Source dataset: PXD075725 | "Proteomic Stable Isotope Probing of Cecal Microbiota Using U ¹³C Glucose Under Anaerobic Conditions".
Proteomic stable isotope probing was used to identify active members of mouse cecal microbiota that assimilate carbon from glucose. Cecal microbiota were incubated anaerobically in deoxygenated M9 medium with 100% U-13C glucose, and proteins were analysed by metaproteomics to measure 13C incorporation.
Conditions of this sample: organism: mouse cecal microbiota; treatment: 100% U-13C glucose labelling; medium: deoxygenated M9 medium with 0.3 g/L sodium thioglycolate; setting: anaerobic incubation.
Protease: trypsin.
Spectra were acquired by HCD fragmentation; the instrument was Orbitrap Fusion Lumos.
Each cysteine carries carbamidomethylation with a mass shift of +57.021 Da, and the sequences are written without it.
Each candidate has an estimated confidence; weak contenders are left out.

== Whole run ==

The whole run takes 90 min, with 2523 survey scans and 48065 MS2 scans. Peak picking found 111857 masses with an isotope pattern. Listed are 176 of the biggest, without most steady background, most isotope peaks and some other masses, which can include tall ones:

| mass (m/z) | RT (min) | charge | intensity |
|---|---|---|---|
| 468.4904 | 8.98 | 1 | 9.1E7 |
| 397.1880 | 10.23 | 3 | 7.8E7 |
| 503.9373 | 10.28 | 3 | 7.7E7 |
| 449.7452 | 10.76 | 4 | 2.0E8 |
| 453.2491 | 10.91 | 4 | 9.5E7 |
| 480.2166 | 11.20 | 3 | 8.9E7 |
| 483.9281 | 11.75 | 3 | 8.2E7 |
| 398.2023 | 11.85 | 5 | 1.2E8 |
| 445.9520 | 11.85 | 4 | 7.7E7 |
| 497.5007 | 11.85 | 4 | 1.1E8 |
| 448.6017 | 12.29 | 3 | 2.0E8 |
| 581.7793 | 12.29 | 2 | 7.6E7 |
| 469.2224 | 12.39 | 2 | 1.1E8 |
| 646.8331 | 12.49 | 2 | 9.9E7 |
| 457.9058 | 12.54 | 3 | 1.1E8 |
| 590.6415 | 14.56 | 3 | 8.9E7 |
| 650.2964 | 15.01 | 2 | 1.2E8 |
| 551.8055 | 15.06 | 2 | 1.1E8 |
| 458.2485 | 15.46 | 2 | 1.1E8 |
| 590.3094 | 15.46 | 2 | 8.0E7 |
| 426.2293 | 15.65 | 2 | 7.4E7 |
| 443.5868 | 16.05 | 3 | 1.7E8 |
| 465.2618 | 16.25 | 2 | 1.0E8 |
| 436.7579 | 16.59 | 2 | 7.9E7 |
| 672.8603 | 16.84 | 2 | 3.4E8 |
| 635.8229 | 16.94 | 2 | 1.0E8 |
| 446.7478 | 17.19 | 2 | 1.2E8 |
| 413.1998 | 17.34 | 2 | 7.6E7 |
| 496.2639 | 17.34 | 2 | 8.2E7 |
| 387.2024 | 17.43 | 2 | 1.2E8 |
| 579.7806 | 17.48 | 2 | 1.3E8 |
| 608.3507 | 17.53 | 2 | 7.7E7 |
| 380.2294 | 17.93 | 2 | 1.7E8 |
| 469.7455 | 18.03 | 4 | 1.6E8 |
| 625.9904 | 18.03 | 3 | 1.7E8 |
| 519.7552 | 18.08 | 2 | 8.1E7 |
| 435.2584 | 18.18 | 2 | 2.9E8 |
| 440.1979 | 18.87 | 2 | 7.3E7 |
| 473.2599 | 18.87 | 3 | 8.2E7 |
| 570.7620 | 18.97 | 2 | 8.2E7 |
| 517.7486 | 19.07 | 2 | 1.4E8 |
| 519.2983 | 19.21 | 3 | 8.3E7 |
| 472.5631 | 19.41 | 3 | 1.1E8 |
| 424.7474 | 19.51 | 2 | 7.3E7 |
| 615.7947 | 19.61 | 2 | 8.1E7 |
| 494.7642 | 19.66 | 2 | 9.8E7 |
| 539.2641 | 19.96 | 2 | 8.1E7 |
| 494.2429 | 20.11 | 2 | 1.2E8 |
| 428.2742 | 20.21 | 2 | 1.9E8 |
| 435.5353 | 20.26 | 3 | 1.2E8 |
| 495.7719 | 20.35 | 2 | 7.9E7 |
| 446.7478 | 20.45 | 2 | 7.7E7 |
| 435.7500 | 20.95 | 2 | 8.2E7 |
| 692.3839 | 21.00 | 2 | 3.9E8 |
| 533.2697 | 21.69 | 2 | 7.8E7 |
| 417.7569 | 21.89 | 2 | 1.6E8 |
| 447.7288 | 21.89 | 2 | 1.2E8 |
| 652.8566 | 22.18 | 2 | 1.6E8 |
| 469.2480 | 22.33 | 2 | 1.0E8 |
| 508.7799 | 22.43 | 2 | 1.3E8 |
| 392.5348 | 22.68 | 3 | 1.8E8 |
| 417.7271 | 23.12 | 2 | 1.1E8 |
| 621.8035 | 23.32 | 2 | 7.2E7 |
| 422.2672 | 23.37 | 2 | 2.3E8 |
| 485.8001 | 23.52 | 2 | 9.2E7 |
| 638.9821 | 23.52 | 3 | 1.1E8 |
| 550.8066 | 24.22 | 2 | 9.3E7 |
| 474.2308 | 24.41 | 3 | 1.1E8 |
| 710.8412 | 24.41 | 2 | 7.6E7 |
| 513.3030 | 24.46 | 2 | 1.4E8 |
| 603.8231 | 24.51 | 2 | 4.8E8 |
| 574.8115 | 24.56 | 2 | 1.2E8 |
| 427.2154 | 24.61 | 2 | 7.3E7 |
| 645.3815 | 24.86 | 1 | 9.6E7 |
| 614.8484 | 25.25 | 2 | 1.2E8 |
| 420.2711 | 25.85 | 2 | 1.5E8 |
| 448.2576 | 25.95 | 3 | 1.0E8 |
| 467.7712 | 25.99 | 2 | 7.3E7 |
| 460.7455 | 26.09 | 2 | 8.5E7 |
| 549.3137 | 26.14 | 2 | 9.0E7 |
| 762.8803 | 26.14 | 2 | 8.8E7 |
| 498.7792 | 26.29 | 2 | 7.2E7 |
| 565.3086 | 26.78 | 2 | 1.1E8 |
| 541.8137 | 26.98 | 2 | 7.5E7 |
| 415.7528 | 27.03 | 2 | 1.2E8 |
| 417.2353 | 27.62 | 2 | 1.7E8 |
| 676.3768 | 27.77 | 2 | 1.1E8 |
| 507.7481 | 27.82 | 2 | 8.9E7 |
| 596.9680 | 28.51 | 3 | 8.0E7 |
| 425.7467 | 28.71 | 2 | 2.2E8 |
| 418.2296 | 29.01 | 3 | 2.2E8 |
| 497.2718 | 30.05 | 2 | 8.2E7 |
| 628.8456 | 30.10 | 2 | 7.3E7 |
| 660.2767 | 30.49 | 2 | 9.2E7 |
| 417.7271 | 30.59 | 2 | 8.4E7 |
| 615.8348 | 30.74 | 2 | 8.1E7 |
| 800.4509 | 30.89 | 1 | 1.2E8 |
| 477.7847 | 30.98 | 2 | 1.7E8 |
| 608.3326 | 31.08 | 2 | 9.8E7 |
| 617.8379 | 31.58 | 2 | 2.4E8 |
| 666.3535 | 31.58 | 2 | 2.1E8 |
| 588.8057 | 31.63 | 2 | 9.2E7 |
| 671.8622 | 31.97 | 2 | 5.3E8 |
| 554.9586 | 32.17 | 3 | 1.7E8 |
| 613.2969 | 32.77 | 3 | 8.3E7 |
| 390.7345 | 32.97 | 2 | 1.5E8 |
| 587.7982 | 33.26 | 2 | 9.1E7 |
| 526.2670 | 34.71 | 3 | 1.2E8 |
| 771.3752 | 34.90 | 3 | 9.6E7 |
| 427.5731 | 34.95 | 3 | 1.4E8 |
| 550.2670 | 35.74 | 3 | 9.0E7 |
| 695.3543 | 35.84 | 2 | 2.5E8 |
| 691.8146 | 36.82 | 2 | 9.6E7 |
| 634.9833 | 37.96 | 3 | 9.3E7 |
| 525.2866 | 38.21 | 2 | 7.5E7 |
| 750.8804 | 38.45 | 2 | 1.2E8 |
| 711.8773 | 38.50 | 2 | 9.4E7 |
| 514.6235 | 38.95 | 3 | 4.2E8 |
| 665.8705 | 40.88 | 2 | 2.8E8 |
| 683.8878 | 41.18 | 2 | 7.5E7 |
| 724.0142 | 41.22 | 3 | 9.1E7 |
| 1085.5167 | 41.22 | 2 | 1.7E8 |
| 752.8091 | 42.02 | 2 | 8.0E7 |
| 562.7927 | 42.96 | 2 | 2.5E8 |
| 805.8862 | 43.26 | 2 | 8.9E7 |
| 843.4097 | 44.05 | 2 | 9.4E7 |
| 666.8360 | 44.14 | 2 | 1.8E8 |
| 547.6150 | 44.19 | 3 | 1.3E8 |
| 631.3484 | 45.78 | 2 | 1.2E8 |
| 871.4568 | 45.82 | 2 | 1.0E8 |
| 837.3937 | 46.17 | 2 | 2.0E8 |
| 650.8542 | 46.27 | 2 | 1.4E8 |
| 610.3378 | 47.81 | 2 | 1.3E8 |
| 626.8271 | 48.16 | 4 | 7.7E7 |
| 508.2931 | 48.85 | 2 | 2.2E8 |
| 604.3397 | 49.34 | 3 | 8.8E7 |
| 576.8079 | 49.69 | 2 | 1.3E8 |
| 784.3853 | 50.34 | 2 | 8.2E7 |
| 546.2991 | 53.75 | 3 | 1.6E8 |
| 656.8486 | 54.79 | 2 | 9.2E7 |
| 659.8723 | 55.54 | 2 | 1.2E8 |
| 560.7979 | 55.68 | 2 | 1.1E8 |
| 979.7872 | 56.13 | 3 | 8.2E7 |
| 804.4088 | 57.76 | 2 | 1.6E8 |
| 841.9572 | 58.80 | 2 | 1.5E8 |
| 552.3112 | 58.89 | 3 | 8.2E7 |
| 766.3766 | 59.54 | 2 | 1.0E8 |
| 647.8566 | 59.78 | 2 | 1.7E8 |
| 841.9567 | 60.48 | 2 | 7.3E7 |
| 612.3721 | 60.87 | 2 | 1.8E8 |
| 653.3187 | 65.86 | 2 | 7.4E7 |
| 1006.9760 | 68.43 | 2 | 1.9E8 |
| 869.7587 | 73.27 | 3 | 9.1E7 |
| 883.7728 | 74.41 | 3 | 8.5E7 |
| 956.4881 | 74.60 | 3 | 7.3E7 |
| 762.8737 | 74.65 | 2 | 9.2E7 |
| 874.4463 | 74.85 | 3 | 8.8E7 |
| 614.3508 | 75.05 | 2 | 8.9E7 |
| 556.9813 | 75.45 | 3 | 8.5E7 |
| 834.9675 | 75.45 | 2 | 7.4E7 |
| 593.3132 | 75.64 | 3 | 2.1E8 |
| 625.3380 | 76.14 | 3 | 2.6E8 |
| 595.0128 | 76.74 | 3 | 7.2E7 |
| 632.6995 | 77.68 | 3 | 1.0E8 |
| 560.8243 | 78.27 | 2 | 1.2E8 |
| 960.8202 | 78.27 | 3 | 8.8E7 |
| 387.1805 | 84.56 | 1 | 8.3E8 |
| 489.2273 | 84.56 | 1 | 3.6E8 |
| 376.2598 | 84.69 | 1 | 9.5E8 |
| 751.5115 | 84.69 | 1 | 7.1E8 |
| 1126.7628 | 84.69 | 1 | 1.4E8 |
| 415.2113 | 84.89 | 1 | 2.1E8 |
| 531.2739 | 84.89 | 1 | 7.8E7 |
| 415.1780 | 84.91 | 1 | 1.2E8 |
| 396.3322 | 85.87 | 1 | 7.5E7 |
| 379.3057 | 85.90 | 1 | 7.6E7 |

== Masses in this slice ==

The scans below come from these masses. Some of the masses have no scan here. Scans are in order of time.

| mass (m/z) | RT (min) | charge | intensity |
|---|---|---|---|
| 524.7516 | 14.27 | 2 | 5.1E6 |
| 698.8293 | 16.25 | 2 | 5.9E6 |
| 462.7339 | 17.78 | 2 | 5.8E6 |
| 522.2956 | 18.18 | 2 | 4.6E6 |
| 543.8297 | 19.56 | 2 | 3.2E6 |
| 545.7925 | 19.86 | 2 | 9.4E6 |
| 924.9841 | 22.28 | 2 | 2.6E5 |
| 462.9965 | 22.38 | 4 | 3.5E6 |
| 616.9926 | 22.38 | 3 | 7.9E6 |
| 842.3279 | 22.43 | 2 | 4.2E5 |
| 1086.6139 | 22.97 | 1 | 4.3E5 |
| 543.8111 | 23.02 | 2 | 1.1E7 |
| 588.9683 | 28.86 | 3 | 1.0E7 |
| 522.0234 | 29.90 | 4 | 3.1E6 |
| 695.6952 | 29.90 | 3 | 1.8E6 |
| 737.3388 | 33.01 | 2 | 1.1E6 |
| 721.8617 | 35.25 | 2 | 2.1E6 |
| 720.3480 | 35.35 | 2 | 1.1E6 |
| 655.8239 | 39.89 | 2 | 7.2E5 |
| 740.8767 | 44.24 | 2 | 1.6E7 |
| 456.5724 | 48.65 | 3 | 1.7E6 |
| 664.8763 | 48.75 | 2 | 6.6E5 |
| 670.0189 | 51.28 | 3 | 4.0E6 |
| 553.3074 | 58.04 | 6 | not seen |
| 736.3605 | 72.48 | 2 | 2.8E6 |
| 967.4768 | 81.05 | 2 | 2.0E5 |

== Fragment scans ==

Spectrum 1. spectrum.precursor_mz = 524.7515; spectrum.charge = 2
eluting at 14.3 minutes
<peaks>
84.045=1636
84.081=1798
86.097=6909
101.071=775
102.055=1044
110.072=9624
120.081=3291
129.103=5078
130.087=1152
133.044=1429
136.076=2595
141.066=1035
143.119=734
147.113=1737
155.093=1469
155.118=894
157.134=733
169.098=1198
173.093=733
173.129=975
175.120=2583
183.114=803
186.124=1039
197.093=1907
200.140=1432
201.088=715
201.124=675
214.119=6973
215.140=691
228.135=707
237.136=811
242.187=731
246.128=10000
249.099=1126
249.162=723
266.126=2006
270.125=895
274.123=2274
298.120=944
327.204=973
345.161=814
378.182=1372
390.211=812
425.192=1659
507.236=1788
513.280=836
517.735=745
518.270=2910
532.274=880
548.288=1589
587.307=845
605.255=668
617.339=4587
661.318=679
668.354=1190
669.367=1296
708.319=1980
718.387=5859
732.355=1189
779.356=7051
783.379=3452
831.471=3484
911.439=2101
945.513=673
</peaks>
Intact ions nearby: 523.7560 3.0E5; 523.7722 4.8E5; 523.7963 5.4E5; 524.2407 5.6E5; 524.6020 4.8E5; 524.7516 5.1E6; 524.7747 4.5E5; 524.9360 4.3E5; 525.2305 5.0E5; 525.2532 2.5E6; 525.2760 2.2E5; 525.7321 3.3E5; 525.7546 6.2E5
Candidates, best first: {"HQDFFQAR": "95%"}
Peaks accounted for: 110.072 is Imm-H | 783.379 is y6 | 120.081 is Imm-F | 175.120 is y1 | 911.439 is y7 | 266.126 is b2 | 84.045 is Imm-Q-NH3 | 668.354 is y5 | 249.099 is b2-NH3 | 101.071 is Imm-Q

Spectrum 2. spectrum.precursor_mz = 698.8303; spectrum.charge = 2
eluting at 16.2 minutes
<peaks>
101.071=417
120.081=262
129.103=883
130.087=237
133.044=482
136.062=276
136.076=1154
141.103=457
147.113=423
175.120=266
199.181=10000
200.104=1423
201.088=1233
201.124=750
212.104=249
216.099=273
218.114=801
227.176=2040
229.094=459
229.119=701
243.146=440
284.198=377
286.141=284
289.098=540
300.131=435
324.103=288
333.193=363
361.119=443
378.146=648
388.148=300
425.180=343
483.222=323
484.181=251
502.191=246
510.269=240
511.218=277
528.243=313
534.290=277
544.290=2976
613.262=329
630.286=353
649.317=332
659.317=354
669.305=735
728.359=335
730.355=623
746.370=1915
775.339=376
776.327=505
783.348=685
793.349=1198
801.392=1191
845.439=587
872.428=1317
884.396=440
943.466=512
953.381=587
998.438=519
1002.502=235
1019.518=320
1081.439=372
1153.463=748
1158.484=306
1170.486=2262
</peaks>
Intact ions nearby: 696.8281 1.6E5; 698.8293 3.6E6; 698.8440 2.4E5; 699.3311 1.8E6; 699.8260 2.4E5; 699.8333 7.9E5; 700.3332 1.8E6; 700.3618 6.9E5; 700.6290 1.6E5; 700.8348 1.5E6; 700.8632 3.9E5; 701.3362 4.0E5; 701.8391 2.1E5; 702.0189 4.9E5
Candidates, best first: {"IIGDNTNKYCQA": "99%"}
Peaks accounted for: 199.181 is a2 | 1170.486 is y10 | 227.176 is b2 | 200.104 is y2-H2O | 201.088 is y2-NH3 | 136.076 is Imm-Y | 218.114 is y2 | 1153.463 is y10-NH3 | 669.305 is y5 | 783.348 is y6 | 378.146 is y3 | 289.098 is internal-CQ | 998.438 is y8 | 133.044 is Imm-C(cam) | 361.119 is y3-NH3 | 884.396 is y7 | 243.146 is internal-NK | 101.071 is Imm-Q | 284.198 is b3 | 728.359 is b7 | 1019.518 is b9 | 388.148 is internal-GDNT | 324.103 is internal-YC | 286.141 is internal-IGD | 216.099 is internal-NT

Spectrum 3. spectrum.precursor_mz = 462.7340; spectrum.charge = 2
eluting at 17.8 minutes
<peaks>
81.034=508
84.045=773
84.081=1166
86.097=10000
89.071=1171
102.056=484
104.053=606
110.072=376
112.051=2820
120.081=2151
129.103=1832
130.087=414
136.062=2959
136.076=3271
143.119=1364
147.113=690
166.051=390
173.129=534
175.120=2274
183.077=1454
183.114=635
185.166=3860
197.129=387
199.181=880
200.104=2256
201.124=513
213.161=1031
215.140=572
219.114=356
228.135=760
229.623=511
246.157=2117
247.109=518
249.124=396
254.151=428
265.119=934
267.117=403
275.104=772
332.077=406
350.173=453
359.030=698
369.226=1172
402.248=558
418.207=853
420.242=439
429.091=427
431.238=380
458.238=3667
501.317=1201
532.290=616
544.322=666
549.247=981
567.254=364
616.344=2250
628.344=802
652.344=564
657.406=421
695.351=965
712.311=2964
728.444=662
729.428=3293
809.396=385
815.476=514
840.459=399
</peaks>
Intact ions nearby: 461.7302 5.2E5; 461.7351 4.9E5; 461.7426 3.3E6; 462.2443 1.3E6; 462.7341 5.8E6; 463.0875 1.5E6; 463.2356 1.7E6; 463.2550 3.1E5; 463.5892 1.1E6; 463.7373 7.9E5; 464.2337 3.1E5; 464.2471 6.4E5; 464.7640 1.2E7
Candidates, best first: {"LVYMGDAR": "98%"}
Peaks accounted for: 86.097 is Imm-L/I | 185.166 is a2 | 136.076 is Imm-Y | 712.311 is y6 | 175.120 is y1 | 246.157 is y2 | 213.161 is b2 | 549.247 is y5 | 418.207 is y4 | 104.053 is Imm-M
Probable co-eluting peptide: INYYPPR (2+), giving 228.135 is b2 | 369.226 is y3 | 532.290 is y4 | 695.351 is y5 | 809.396 is y6

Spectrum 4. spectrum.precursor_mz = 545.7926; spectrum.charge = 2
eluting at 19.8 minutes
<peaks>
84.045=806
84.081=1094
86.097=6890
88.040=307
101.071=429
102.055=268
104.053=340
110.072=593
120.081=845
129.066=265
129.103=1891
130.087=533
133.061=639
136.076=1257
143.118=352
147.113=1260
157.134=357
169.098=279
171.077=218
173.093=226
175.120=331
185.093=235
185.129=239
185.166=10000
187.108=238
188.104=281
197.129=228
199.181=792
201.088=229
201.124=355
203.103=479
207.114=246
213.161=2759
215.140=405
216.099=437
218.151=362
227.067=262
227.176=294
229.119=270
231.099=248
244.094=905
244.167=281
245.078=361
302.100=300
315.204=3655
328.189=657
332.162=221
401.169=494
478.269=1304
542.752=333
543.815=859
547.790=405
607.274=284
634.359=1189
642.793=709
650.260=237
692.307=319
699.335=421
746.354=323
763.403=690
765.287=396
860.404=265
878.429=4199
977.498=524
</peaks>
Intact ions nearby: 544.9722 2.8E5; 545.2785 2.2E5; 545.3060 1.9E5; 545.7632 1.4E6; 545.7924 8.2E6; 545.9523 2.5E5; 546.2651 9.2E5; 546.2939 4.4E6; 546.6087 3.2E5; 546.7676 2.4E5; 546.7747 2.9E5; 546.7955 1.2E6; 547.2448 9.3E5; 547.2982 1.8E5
Candidates, best first: {"LVDEGVYPAK": "99%"}
Peaks accounted for: 185.166 is a2 | 86.097 is Imm-L/I | 878.429 is y8 | 315.204 is y3 | 213.161 is b2 | 129.103 is y1-H2O | 478.269 is y4 | 147.113 is y1 | 136.076 is Imm-Y | 634.359 is y6 | 84.081 is Imm-K-NH3 | 84.045 is Imm-E-H2O | 763.403 is y7 | 328.189 is b3 | 130.087 is y1-NH3 | 977.498 is y9 | 401.169 is internal-VDEG | 218.151 is y2 | 245.078 is internal-DE | 201.124 is y2-NH3 | 88.040 is Imm-D | 302.100 is internal-DEG | 169.098 is internal-PA | 102.055 is Imm-E | 227.067 is internal-DE-H2O | 332.162 is internal-YPA

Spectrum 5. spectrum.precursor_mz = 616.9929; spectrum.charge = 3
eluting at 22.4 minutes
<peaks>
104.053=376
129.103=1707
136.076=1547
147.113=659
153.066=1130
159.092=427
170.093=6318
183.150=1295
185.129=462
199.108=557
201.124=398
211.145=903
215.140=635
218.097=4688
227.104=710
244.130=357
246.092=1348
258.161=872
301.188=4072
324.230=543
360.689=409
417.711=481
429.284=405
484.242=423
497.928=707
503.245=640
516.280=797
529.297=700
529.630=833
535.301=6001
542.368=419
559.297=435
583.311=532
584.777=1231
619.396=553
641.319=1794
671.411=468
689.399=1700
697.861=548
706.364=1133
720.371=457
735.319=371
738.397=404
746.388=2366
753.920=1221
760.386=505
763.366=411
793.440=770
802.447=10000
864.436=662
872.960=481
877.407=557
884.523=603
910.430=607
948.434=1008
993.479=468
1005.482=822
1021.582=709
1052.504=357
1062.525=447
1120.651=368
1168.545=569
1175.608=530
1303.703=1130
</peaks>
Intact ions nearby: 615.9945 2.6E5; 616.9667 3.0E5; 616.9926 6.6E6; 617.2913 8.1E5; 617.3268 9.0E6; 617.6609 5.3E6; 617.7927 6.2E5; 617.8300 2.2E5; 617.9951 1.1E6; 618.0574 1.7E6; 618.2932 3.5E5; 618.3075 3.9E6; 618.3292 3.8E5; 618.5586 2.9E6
Candidates, best first: {"NMPEGTVVHNVELKPGK": "99%"}
Peaks accounted for: 802.447 is y15^2 | 535.301 is y15^3 | 218.097 is a2 | 301.188 is y3 | 129.103 is y1-H2O | 689.399 is y13^2 | 246.092 is b2 | 753.920 is y14^2 | 948.434 is b9-NH3 | 793.440 is y15-H2O^2 | 1021.582 is y9 | 147.113 is y1 | 884.523 is y8 | 583.311 is internal-PEGTVV | 671.411 is y6 | 484.242 is internal-PEGTV | 542.368 is y5 | 429.284 is y4 | 104.053 is Imm-M | 1120.651 is y10

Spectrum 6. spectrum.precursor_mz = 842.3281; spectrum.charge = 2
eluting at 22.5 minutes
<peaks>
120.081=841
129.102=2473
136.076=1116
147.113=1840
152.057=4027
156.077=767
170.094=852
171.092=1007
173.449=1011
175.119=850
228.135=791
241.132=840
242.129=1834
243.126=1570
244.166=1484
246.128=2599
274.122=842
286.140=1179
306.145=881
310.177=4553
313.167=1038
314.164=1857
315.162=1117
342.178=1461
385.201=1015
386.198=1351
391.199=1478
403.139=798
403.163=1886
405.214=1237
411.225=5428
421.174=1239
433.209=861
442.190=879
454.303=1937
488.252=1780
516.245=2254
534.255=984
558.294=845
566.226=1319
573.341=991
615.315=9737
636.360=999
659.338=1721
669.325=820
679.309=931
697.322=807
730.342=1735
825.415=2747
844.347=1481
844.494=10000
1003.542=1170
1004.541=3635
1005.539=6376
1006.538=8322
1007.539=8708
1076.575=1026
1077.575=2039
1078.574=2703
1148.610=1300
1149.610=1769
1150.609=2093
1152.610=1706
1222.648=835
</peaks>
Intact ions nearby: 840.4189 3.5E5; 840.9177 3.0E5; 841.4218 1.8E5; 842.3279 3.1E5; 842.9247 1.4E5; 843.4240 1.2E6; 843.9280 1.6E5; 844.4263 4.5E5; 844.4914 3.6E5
Candidates, best first: no confident match

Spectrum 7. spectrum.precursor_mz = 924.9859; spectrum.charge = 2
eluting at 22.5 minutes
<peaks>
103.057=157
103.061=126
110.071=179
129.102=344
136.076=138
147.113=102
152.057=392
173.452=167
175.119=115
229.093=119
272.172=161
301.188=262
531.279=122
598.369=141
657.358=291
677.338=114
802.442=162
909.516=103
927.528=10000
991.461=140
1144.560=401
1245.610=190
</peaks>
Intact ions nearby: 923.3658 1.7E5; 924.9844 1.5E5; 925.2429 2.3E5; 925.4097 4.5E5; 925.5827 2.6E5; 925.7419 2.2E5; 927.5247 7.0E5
The same neutral mass as scan 5, in a different charge state and at about the same time. Recurring here: that scan's y1, y3 and y15^2.
Candidates, best first: {"NMPEGTVVHNVELKPGK": "60%"}
Peaks accounted for: 129.102 is y1-H2O | 301.188 is y3 | 110.071 is Imm-H | 802.442 is y15^2 | 147.113 is y1

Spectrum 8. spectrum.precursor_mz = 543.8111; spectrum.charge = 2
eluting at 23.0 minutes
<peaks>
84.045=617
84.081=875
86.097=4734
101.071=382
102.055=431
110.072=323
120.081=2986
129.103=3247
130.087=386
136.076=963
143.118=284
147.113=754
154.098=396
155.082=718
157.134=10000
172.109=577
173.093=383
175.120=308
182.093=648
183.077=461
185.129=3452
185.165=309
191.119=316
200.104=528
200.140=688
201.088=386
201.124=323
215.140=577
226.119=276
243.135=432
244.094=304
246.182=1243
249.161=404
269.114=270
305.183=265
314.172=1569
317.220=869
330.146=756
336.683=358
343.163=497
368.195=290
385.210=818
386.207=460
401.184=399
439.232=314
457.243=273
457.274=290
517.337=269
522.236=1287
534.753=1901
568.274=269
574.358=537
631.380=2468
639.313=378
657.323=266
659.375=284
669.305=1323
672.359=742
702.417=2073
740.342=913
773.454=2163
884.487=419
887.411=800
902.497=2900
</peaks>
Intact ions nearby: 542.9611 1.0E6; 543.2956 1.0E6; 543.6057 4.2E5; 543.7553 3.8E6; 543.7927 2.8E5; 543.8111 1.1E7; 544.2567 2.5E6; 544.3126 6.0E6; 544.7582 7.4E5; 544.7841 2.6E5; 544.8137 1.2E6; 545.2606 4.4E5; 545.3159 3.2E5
Candidates, best first: {"AIEAAGGSIAKV": "99%"}
Peaks accounted for: 157.134 is a2 | 86.097 is Imm-L/I | 185.129 is b2 | 902.497 is y10 | 631.380 is y7 | 773.454 is y9 | 702.417 is y8 | 314.172 is b3 | 246.182 is y2 | 84.081 is Imm-K-NH3 | 317.220 is y3 | 385.210 is b4 | 200.140 is internal-AK | 84.045 is Imm-E-H2O | 215.140 is internal-IE-CO | 574.358 is y6 | 183.077 is internal-EA-H2O | 243.135 is internal-IE | 102.055 is Imm-E | 884.487 is y10-H2O | 201.088 is internal-EA | 173.093 is internal-EA-CO | 639.313 is b8-H2O | 201.124 is internal-SI | 517.337 is y5 | 657.323 is b8
Probable co-eluting peptide: QAFAFGCGTK (2+), giving 147.113 is y1 | 200.104 is b2 | 305.183 is y3 | 522.236 is y5 | 669.305 is y6 | 740.342 is y7 | 887.411 is y8

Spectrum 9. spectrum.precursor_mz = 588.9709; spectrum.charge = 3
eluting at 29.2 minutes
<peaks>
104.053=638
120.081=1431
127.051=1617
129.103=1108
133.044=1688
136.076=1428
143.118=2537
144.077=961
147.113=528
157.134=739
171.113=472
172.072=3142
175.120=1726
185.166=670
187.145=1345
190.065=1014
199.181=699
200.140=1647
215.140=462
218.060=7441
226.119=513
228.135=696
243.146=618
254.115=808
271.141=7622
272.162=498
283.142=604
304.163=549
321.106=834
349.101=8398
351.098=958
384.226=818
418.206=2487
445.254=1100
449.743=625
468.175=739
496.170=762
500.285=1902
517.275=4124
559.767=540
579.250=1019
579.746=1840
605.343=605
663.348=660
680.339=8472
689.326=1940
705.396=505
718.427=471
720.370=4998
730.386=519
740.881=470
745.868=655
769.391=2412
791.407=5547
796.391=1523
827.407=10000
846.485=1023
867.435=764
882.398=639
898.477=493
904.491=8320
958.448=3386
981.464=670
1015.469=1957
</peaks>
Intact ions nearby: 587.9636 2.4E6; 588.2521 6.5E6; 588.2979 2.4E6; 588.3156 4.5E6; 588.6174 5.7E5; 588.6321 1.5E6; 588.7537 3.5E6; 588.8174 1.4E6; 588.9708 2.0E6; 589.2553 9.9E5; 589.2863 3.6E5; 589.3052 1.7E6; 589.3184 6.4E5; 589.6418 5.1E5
Candidates, best first: {"NLGPDRDVPAGDIGVGGR": "90%"}
Peaks accounted for: 680.339 is b14-H2O^2 | 769.391 is y16^2 | 175.120 is y1 | 200.140 is a2 | 445.254 is y5 | 867.435 is b8 | 228.135 is b2 | 449.743 is y10^2 | 730.386 is y8 | 898.477 is y10 | 740.881 is y15^2
Probable co-eluting peptide: NGVLAGYPVER (2+), giving 172.072 is b2 | 271.141 is b3 | 304.163 is y2 | 384.226 is b4 | 500.285 is y4 | 663.348 is y5 | 720.370 is y6 | 791.407 is y7 | 904.491 is y8

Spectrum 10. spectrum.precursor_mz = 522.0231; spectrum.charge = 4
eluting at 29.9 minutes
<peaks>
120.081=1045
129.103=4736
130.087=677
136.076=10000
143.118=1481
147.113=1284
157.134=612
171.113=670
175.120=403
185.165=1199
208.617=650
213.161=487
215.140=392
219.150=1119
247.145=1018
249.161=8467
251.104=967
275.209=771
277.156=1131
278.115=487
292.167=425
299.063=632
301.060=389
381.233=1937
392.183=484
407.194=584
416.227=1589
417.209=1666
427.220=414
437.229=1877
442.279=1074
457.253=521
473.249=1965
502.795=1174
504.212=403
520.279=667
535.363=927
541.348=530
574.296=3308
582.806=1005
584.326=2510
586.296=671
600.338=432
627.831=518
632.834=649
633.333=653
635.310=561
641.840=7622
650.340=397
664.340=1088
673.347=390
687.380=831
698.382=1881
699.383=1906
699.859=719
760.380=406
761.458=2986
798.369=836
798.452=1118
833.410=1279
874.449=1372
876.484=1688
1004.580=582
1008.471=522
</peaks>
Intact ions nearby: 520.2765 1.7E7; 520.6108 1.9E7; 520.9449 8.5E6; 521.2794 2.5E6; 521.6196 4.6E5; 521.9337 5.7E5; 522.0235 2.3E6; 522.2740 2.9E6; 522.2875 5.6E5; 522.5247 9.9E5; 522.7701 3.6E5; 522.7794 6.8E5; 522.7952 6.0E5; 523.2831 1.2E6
Candidates, best first: {"VGHLSKEDAINYAITGPSGR": "90%"}
Peaks accounted for: 136.076 is Imm-Y | 129.103 is a2 | 574.296 is y6 | 473.249 is y5 | 416.227 is y4 | 664.340 is b12^2 | 582.806 is b11^2 | 687.380 is y7 | 699.859 is b13^2 | 208.617 is y4^2 | 175.120 is y1
Probable co-eluting peptide: VFVLEANPR (2+), giving 247.145 is b2 | 457.253 is y4 | 586.296 is y5 | 699.383 is y6 | 798.452 is y7

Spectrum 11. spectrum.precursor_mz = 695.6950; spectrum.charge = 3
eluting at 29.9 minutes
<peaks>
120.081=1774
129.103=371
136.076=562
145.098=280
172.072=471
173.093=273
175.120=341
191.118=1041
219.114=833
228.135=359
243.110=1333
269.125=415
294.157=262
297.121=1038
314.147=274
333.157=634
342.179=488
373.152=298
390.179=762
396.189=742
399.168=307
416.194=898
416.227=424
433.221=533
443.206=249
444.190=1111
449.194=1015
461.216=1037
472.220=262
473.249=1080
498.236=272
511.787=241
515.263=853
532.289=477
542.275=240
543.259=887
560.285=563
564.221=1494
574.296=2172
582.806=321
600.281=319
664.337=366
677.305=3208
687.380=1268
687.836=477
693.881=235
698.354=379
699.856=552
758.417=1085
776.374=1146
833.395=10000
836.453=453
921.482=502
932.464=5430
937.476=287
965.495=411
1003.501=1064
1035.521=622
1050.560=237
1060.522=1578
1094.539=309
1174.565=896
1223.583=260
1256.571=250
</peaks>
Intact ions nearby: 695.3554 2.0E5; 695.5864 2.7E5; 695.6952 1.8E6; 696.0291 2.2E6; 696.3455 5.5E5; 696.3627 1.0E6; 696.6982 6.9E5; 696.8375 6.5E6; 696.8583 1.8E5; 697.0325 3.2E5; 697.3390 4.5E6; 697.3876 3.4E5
The same neutral mass as scan 10, in a different charge state and at about the same time. Shared peaks include that scan's b11^2, b12^2, b13^2, y1, y4, y5, y6 and y7.
Candidates, best first: {"VGHLSKEDAINYAITGPSGR": "99%"}
Peaks accounted for: 574.296 is y6 | 687.380 is y7 | 758.417 is y8 | 473.249 is y5 | 1035.521 is y10 | 136.076 is Imm-Y | 699.856 is b13^2 | 921.482 is y9 | 416.227 is y4 | 129.103 is a2 | 664.337 is b12^2 | 175.120 is y1 | 582.806 is b11^2 | 937.476 is b9 | 294.157 is b3 | 1050.560 is b10

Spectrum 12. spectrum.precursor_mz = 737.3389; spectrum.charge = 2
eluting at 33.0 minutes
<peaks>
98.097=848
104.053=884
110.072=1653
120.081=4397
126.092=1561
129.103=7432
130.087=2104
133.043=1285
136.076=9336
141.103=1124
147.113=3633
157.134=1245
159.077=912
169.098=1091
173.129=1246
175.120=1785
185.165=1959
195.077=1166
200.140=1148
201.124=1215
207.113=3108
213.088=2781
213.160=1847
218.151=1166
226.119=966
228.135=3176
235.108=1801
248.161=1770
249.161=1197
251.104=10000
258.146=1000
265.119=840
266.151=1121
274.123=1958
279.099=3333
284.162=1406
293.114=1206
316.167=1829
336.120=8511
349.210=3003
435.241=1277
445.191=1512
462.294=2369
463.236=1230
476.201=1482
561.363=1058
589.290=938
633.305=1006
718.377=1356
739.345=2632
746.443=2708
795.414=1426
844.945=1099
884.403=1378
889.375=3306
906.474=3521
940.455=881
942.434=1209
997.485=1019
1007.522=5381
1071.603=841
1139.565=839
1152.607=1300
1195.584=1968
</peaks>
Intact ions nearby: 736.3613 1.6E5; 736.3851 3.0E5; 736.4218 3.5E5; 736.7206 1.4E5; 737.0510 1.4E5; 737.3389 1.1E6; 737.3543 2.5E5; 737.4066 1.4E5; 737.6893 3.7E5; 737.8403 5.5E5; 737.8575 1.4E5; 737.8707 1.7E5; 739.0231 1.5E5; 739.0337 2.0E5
Candidates, best first: {"DYGMTCGQVLTTK": "99%"}
Peaks accounted for: 251.104 is a2 | 136.076 is Imm-Y | 336.120 is b3 | 129.103 is y1-H2O | 1007.522 is y9 | 147.113 is y1 | 906.474 is y8 | 279.099 is b2 | 228.135 is internal-QV | 349.210 is y3 | 746.443 is y7 | 462.294 is y4 | 130.087 is y1-NH3 | 1195.584 is y11 | 185.165 is internal-VL-CO | 213.160 is internal-VL | 248.161 is y2 | 445.191 is internal-CGQV | 133.043 is Imm-C(cam) | 200.140 is internal-QV-CO | 561.363 is y5 | 589.290 is y11-H2O^2 | 104.053 is Imm-M

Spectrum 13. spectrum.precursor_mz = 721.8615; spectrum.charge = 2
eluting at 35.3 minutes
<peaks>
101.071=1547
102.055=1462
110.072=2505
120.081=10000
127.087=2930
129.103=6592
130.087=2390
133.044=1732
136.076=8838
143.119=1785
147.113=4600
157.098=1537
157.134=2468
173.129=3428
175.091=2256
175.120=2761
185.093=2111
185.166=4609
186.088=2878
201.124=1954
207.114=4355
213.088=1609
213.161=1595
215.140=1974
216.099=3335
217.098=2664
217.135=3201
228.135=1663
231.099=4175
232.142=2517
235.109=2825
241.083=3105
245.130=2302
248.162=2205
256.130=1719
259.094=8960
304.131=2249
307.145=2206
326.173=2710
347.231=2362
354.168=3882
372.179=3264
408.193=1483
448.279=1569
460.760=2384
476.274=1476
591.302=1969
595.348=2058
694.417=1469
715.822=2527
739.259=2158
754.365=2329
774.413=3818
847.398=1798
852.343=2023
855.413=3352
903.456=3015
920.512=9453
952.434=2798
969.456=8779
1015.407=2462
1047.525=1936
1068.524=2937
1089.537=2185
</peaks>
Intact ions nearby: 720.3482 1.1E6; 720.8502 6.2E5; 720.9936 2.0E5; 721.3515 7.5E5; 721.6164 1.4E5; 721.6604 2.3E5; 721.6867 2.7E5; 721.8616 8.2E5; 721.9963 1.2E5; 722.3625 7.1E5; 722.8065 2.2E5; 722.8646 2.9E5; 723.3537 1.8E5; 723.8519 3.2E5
Candidates, best first: {"EELVNTYDESLK via the M+3 peak": "90%"}
Peaks accounted for: 259.094 is b2 | 136.076 is Imm-Y | 969.456 is y8 | 129.103 is y1-H2O | 147.113 is y1 | 231.099 is a2 | 354.168 is b3-H2O | 855.413 is y7 | 372.179 is b3 | 241.083 is b2-H2O | 1068.524 is y9 | 952.434 is y8-NH3 | 130.087 is y1-NH3 | 347.231 is y3 | 754.365 is y6 | 591.302 is y5 | 476.274 is y4 | 102.055 is a1

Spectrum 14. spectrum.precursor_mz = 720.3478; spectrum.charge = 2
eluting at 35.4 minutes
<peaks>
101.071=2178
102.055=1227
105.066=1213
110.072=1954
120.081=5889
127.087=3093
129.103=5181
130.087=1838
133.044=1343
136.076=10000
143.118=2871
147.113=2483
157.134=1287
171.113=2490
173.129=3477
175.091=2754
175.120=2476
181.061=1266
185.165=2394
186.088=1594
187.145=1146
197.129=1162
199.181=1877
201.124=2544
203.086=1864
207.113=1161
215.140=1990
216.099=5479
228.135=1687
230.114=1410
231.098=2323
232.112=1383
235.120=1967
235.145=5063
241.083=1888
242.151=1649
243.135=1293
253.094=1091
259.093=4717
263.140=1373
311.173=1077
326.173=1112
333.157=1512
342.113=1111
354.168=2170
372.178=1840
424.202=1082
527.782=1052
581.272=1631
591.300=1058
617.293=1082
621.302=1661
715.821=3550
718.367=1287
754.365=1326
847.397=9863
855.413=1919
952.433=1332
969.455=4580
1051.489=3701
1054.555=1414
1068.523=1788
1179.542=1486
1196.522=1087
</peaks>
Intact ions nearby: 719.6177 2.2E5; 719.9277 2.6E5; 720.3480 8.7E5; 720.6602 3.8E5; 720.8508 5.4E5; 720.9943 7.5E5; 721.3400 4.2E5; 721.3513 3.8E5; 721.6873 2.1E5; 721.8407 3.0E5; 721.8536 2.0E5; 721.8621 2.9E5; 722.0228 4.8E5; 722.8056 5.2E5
Candidates, best first: {"EELVNTYDESLK": "99%"}
Peaks accounted for: 136.076 is Imm-Y | 129.103 is y1-H2O | 259.093 is b2 | 969.455 is y8 | 1051.489 is y9-NH3 | 147.113 is y1 | 231.098 is a2 | 354.168 is b3-H2O | 855.413 is y7 | 241.083 is b2-H2O | 372.178 is b3 | 130.087 is y1-NH3 | 1068.523 is y9 | 952.433 is y8-NH3 | 754.365 is y6 | 102.055 is a1 | 591.300 is y5

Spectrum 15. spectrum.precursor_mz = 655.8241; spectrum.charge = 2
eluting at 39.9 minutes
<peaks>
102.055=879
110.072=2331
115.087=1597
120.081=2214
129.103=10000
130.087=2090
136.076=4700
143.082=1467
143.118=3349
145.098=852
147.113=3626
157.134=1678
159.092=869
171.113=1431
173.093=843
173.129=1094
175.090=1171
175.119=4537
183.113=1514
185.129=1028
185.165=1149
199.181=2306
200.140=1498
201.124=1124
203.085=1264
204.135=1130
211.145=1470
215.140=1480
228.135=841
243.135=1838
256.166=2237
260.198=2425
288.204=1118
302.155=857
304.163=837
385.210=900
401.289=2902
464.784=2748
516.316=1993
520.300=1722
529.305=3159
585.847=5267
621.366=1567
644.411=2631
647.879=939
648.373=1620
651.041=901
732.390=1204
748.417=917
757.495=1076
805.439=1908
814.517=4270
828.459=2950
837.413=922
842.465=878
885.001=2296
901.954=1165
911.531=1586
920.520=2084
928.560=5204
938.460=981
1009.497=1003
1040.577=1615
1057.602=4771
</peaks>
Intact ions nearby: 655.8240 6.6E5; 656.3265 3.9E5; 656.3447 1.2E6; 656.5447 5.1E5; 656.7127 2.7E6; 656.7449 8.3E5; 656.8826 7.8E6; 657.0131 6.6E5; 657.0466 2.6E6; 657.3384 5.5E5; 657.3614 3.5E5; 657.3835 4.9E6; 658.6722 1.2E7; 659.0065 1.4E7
Candidates, best first: {"MAVATSAFIDER": "80%"}
Peaks accounted for: 175.119 is y1 | 120.081 is Imm-F | 203.085 is b2 | 175.090 is a2 | 1009.497 is y9 | 938.460 is y8 | 837.413 is y7 | 102.055 is Imm-E | 302.155 is b3 | 304.163 is y2

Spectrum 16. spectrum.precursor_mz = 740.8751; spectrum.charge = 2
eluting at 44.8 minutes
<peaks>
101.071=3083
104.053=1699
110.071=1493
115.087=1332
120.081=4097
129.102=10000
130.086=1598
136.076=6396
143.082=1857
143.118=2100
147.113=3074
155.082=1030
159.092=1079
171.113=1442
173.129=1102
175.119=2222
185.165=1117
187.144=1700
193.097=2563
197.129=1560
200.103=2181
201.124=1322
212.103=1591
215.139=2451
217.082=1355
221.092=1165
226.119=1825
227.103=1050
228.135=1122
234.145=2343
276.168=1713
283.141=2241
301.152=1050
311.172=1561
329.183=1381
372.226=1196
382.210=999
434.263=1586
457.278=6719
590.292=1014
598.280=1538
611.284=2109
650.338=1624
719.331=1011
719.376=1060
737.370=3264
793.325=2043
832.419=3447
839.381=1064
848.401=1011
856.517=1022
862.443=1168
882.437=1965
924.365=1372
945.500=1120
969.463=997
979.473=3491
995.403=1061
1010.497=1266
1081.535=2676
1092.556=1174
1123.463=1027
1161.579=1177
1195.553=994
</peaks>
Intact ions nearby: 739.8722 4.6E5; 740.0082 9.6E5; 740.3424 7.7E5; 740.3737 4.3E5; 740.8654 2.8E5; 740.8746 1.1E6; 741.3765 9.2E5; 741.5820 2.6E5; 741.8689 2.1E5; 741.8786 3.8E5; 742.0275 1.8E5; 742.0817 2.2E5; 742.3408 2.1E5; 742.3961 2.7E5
Candidates, best first: {"AATGVAQYFDPNVK": "99%"}
Peaks accounted for: 129.102 is y1-H2O | 457.278 is y4 | 136.076 is Imm-Y | 120.081 is Imm-F | 101.071 is Imm-Q | 147.113 is y1 | 1081.535 is y9 | 283.141 is b4-H2O | 882.437 is y7 | 143.082 is b2 | 226.119 is b3-H2O | 130.086 is y1-NH3 | 311.172 is internal-PNV | 329.183 is internal-ATGV | 115.087 is a2 | 1010.497 is y8 | 228.135 is internal-GVA | 719.376 is y6 | 301.152 is b4 | 382.210 is b5-H2O

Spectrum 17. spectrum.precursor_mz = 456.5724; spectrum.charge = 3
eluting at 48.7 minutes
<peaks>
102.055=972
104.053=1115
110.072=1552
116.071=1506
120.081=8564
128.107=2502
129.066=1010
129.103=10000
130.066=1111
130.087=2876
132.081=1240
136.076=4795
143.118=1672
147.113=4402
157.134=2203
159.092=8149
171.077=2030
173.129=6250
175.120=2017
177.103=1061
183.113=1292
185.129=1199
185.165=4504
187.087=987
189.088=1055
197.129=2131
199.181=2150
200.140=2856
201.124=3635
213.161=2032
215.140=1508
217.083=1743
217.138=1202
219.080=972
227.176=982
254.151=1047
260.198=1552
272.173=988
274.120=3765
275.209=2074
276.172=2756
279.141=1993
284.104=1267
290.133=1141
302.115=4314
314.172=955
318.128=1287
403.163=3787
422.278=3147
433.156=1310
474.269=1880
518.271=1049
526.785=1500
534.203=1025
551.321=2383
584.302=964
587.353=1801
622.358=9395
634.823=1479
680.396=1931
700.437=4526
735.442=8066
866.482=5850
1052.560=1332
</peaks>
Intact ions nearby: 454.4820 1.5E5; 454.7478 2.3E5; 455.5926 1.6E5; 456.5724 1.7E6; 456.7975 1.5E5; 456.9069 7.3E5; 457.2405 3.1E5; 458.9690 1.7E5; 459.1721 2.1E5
Candidates, best first: {"VTDWMIAEFKK": "99%"}
Peaks accounted for: 129.103 is y1-H2O | 622.358 is y5 | 120.081 is Imm-F | 159.092 is Imm-W | 735.442 is y6 | 173.129 is a2 | 866.482 is y7 | 147.113 is y1 | 302.115 is internal-DW | 403.163 is internal-TDW | 274.120 is internal-DW-CO | 201.124 is b2 | 422.278 is y3 | 130.087 is y1-NH3 | 276.172 is internal-FK | 551.321 is y4 | 157.134 is internal-IA-CO | 275.209 is y2 | 217.083 is internal-TD | 526.785 is y8^2 | 634.823 is y10^2 | 1052.560 is y8 | 433.156 is internal-DWM | 183.113 is b2-H2O | 318.128 is internal-WM | 185.129 is internal-IA | 290.133 is internal-WM-CO | 104.053 is Imm-M | 189.088 is internal-TD-CO | 518.271 is y8-NH3^2 | 534.203 is internal-TDWM | 102.055 is Imm-E | 584.302 is y9^2 | 314.172 is internal-IAE

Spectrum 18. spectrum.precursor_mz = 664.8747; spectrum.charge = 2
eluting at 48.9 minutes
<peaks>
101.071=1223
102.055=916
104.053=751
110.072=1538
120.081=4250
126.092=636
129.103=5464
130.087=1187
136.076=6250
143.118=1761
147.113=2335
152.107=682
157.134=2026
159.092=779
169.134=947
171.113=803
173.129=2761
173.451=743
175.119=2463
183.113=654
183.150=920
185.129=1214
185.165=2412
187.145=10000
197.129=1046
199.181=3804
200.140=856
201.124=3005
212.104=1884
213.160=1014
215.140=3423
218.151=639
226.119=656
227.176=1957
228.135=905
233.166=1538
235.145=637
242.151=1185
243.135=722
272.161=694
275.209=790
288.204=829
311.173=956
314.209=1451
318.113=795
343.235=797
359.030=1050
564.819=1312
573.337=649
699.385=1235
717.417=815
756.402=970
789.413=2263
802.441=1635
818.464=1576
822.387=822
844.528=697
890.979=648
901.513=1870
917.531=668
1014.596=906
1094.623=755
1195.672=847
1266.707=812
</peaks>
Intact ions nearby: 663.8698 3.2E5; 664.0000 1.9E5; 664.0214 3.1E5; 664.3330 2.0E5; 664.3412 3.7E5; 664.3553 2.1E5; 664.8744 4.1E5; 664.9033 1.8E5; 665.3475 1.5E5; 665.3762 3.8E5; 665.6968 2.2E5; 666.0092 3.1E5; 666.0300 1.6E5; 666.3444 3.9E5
Candidates, best first: {"LSPNVTSIADIAK": "98%"}
Peaks accounted for: 129.103 is y1-H2O | 201.124 is b2 | 173.129 is a2 | 147.113 is y1 | 818.464 is y8 | 314.209 is y3-NH3 | 564.819 is y11^2 | 130.087 is y1-NH3 | 200.140 is y2-H2O | 717.417 is y7 | 917.531 is y9 | 183.113 is b2-H2O | 218.151 is y2

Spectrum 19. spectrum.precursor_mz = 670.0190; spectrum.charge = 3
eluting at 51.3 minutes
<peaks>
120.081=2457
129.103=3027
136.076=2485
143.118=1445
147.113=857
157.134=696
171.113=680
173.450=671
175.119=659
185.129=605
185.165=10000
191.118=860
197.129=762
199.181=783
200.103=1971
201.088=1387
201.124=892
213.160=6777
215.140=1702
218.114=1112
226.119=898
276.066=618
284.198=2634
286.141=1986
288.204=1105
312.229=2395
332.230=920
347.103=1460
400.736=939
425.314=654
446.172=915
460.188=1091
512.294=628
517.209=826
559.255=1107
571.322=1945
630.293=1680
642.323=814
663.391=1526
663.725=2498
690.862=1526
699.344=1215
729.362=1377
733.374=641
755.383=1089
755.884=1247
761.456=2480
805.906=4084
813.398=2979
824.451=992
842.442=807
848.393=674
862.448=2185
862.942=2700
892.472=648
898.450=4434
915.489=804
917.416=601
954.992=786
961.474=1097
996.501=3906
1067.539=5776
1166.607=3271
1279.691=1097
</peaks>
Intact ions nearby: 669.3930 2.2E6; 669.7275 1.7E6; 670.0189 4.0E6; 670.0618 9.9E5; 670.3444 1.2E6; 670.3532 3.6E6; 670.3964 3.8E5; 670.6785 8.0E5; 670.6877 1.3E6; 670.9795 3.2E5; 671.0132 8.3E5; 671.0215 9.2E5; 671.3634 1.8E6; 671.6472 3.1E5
Candidates, best first: {"VLAVCDALVAGDYETVGKK": "99%"}
Peaks accounted for: 185.165 is a2 | 213.160 is b2 | 1067.539 is y10 | 898.450 is y17^2 | 996.501 is y9 | 1166.607 is y11 | 129.103 is y1-H2O | 813.398 is y15^2 | 284.198 is b3 | 136.076 is Imm-Y | 347.103 is internal-CDA | 143.118 is internal-AV-CO | 729.362 is b7 | 1279.691 is y12 | 460.188 is internal-CDAL | 824.451 is y7 | 332.230 is y3 | 446.172 is internal-AVCD | 201.124 is internal-TV | 147.113 is y1 | 842.442 is b8 | 954.992 is y18^2 | 157.134 is internal-LA-CO | 171.113 is internal-AV | 276.066 is internal-CD | 185.129 is internal-LA

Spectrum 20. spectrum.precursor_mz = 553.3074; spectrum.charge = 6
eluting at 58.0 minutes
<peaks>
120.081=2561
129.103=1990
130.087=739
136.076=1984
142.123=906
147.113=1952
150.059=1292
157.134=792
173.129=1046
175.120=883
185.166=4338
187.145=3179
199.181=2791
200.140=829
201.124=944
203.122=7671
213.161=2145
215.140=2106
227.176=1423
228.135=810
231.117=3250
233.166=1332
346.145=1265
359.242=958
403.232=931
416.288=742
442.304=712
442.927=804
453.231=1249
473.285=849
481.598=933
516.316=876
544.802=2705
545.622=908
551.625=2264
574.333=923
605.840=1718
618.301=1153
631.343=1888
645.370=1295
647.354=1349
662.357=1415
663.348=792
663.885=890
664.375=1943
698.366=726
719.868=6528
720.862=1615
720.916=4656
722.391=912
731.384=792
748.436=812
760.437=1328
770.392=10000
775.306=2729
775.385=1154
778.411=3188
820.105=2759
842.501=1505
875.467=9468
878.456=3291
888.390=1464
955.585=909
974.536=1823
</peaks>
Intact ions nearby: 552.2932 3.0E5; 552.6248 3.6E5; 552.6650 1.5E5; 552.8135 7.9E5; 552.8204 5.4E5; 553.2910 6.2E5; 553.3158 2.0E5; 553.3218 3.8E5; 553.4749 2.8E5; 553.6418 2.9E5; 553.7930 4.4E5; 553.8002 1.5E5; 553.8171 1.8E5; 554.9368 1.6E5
Candidates, best first: unidentified

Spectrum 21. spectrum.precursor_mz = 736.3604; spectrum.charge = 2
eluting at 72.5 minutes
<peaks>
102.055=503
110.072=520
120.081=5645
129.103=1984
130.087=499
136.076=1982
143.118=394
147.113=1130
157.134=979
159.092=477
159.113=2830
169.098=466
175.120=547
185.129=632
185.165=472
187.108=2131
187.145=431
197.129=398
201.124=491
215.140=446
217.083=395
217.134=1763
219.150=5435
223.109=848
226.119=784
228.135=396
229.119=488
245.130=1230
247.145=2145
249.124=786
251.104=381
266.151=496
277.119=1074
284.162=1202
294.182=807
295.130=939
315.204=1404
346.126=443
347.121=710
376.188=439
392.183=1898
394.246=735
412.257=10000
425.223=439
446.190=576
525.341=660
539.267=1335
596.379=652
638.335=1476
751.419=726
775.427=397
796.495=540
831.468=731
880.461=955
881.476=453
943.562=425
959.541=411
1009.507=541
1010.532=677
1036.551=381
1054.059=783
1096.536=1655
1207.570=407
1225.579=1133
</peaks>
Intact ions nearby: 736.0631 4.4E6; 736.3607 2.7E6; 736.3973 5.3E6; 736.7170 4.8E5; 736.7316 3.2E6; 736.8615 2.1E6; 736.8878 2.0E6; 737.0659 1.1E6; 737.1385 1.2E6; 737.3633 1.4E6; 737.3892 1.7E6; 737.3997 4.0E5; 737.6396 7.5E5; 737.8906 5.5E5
Candidates, best first: {"VFESEEIVNMFK": "99%"}
Peaks accounted for: 120.081 is Imm-F | 219.150 is a2 | 247.145 is b2 | 129.103 is y1-H2O | 1096.536 is y9 | 638.335 is y5 | 539.267 is y4 | 1225.579 is y10 | 147.113 is y1 | 880.461 is y7 | 294.182 is y2 | 751.419 is y6 | 1009.507 is y8 | 102.055 is Imm-E | 130.087 is y1-NH3 | 346.126 is internal-ESE | 376.188 is b3 | 425.223 is y3 | 1207.570 is y10-H2O
Probable co-eluting peptide: VSGSDVTLNFDKFSIALPPAK (3+), giving 187.108 is b2 | 315.204 is y3 | 412.257 is y4 | 446.190 is b5 | 525.341 is y5 | 596.379 is y6 | 796.495 is y8 | 943.562 is y9

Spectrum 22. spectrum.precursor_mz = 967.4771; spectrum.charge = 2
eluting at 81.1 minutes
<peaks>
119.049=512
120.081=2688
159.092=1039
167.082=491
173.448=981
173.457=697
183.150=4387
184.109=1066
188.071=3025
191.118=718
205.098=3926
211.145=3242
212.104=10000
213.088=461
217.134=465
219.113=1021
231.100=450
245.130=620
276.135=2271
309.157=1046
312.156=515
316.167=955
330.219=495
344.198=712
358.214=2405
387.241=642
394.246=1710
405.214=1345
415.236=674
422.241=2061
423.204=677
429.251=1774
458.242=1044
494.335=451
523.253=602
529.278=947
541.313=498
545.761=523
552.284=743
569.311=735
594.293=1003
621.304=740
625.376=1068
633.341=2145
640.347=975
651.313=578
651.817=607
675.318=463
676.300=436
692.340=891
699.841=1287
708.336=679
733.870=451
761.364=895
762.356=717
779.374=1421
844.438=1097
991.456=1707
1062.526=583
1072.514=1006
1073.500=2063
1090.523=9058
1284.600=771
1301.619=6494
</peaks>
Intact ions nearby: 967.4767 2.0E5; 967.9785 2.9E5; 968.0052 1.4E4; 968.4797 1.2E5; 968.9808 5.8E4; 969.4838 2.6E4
Candidates, best first: {"APFVNYSPDVPNPLFAW": "98%"}
Peaks accounted for: 212.104 is internal-PN | 1090.523 is b10 | 1301.619 is b12 | 183.150 is internal-PL-CO | 205.098 is y1 | 211.145 is internal-PL | 120.081 is Imm-F | 358.214 is internal-PLF | 276.135 is y2 | 633.341 is y5 | 1073.500 is b10-NH3 | 422.241 is internal-PNPL | 429.251 is internal-PLFA | 991.456 is b9 | 779.374 is b7 | 844.438 is y7 | 184.109 is internal-PN-CO | 309.157 is internal-PNP | 458.242 is internal-PFVN | 159.092 is Imm-W | 219.113 is internal-FA | 1072.514 is b10-H2O | 640.347 is internal-PNPLFA | 316.167 is b3 | 529.278 is b5 | 761.364 is b7-H2O | 692.340 is b6 | 1284.600 is b12-NH3 | 621.304 is internal-PFVNY | 569.311 is internal-PNPLF | 191.118 is internal-FA-CO | 344.198 is internal-PFV | 708.336 is internal-PFVNYS | 423.204 is y3 | 415.236 is b4 | 387.241 is a4 | 245.130 is internal-PF | 523.253 is internal-PDVPN | 1062.526 is a10 | 312.156 is internal-PDV | 217.134 is internal-PF-CO | 675.318 is b6-NH3 | 213.088 is internal-PD

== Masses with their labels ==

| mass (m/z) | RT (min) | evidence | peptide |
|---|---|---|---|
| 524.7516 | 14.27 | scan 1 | HQDFFQAR |
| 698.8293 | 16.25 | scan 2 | IIGDNTNKYCQA |
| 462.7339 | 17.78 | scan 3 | LVYMGDAR |
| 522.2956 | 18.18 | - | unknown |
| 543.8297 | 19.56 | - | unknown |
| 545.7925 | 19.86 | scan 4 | LVDEGVYPAK |
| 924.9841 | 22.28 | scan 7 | NMPEGTVVHNVELKPGK (uncertain) |
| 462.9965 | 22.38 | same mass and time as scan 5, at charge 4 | NMPEGTVVHNVELKPGK |
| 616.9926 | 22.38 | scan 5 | NMPEGTVVHNVELKPGK |
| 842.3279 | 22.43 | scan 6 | unknown |
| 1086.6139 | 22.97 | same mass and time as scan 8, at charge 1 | AIEAAGGSIAKV |
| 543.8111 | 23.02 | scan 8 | AIEAAGGSIAKV |
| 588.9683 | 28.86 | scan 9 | NLGPDRDVPAGDIGVGGR |
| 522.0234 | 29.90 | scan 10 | VGHLSKEDAINYAITGPSGR |
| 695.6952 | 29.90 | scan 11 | VGHLSKEDAINYAITGPSGR |
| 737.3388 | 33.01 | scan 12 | DYGMTCGQVLTTK |
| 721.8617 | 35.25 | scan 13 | EELVNTYDESLK via the M+3 peak |
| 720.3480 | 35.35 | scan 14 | EELVNTYDESLK |
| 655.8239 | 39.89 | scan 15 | MAVATSAFIDER (uncertain) |
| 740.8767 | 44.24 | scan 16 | AATGVAQYFDPNVK |
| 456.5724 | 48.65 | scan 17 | VTDWMIAEFKK |
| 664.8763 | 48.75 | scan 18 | LSPNVTSIADIAK |
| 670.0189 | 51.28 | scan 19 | VLAVCDALVAGDYETVGKK |
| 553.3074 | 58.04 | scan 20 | unknown |
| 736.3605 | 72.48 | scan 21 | VFESEEIVNMFK |
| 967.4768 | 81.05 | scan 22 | APFVNYSPDVPNPLFAW |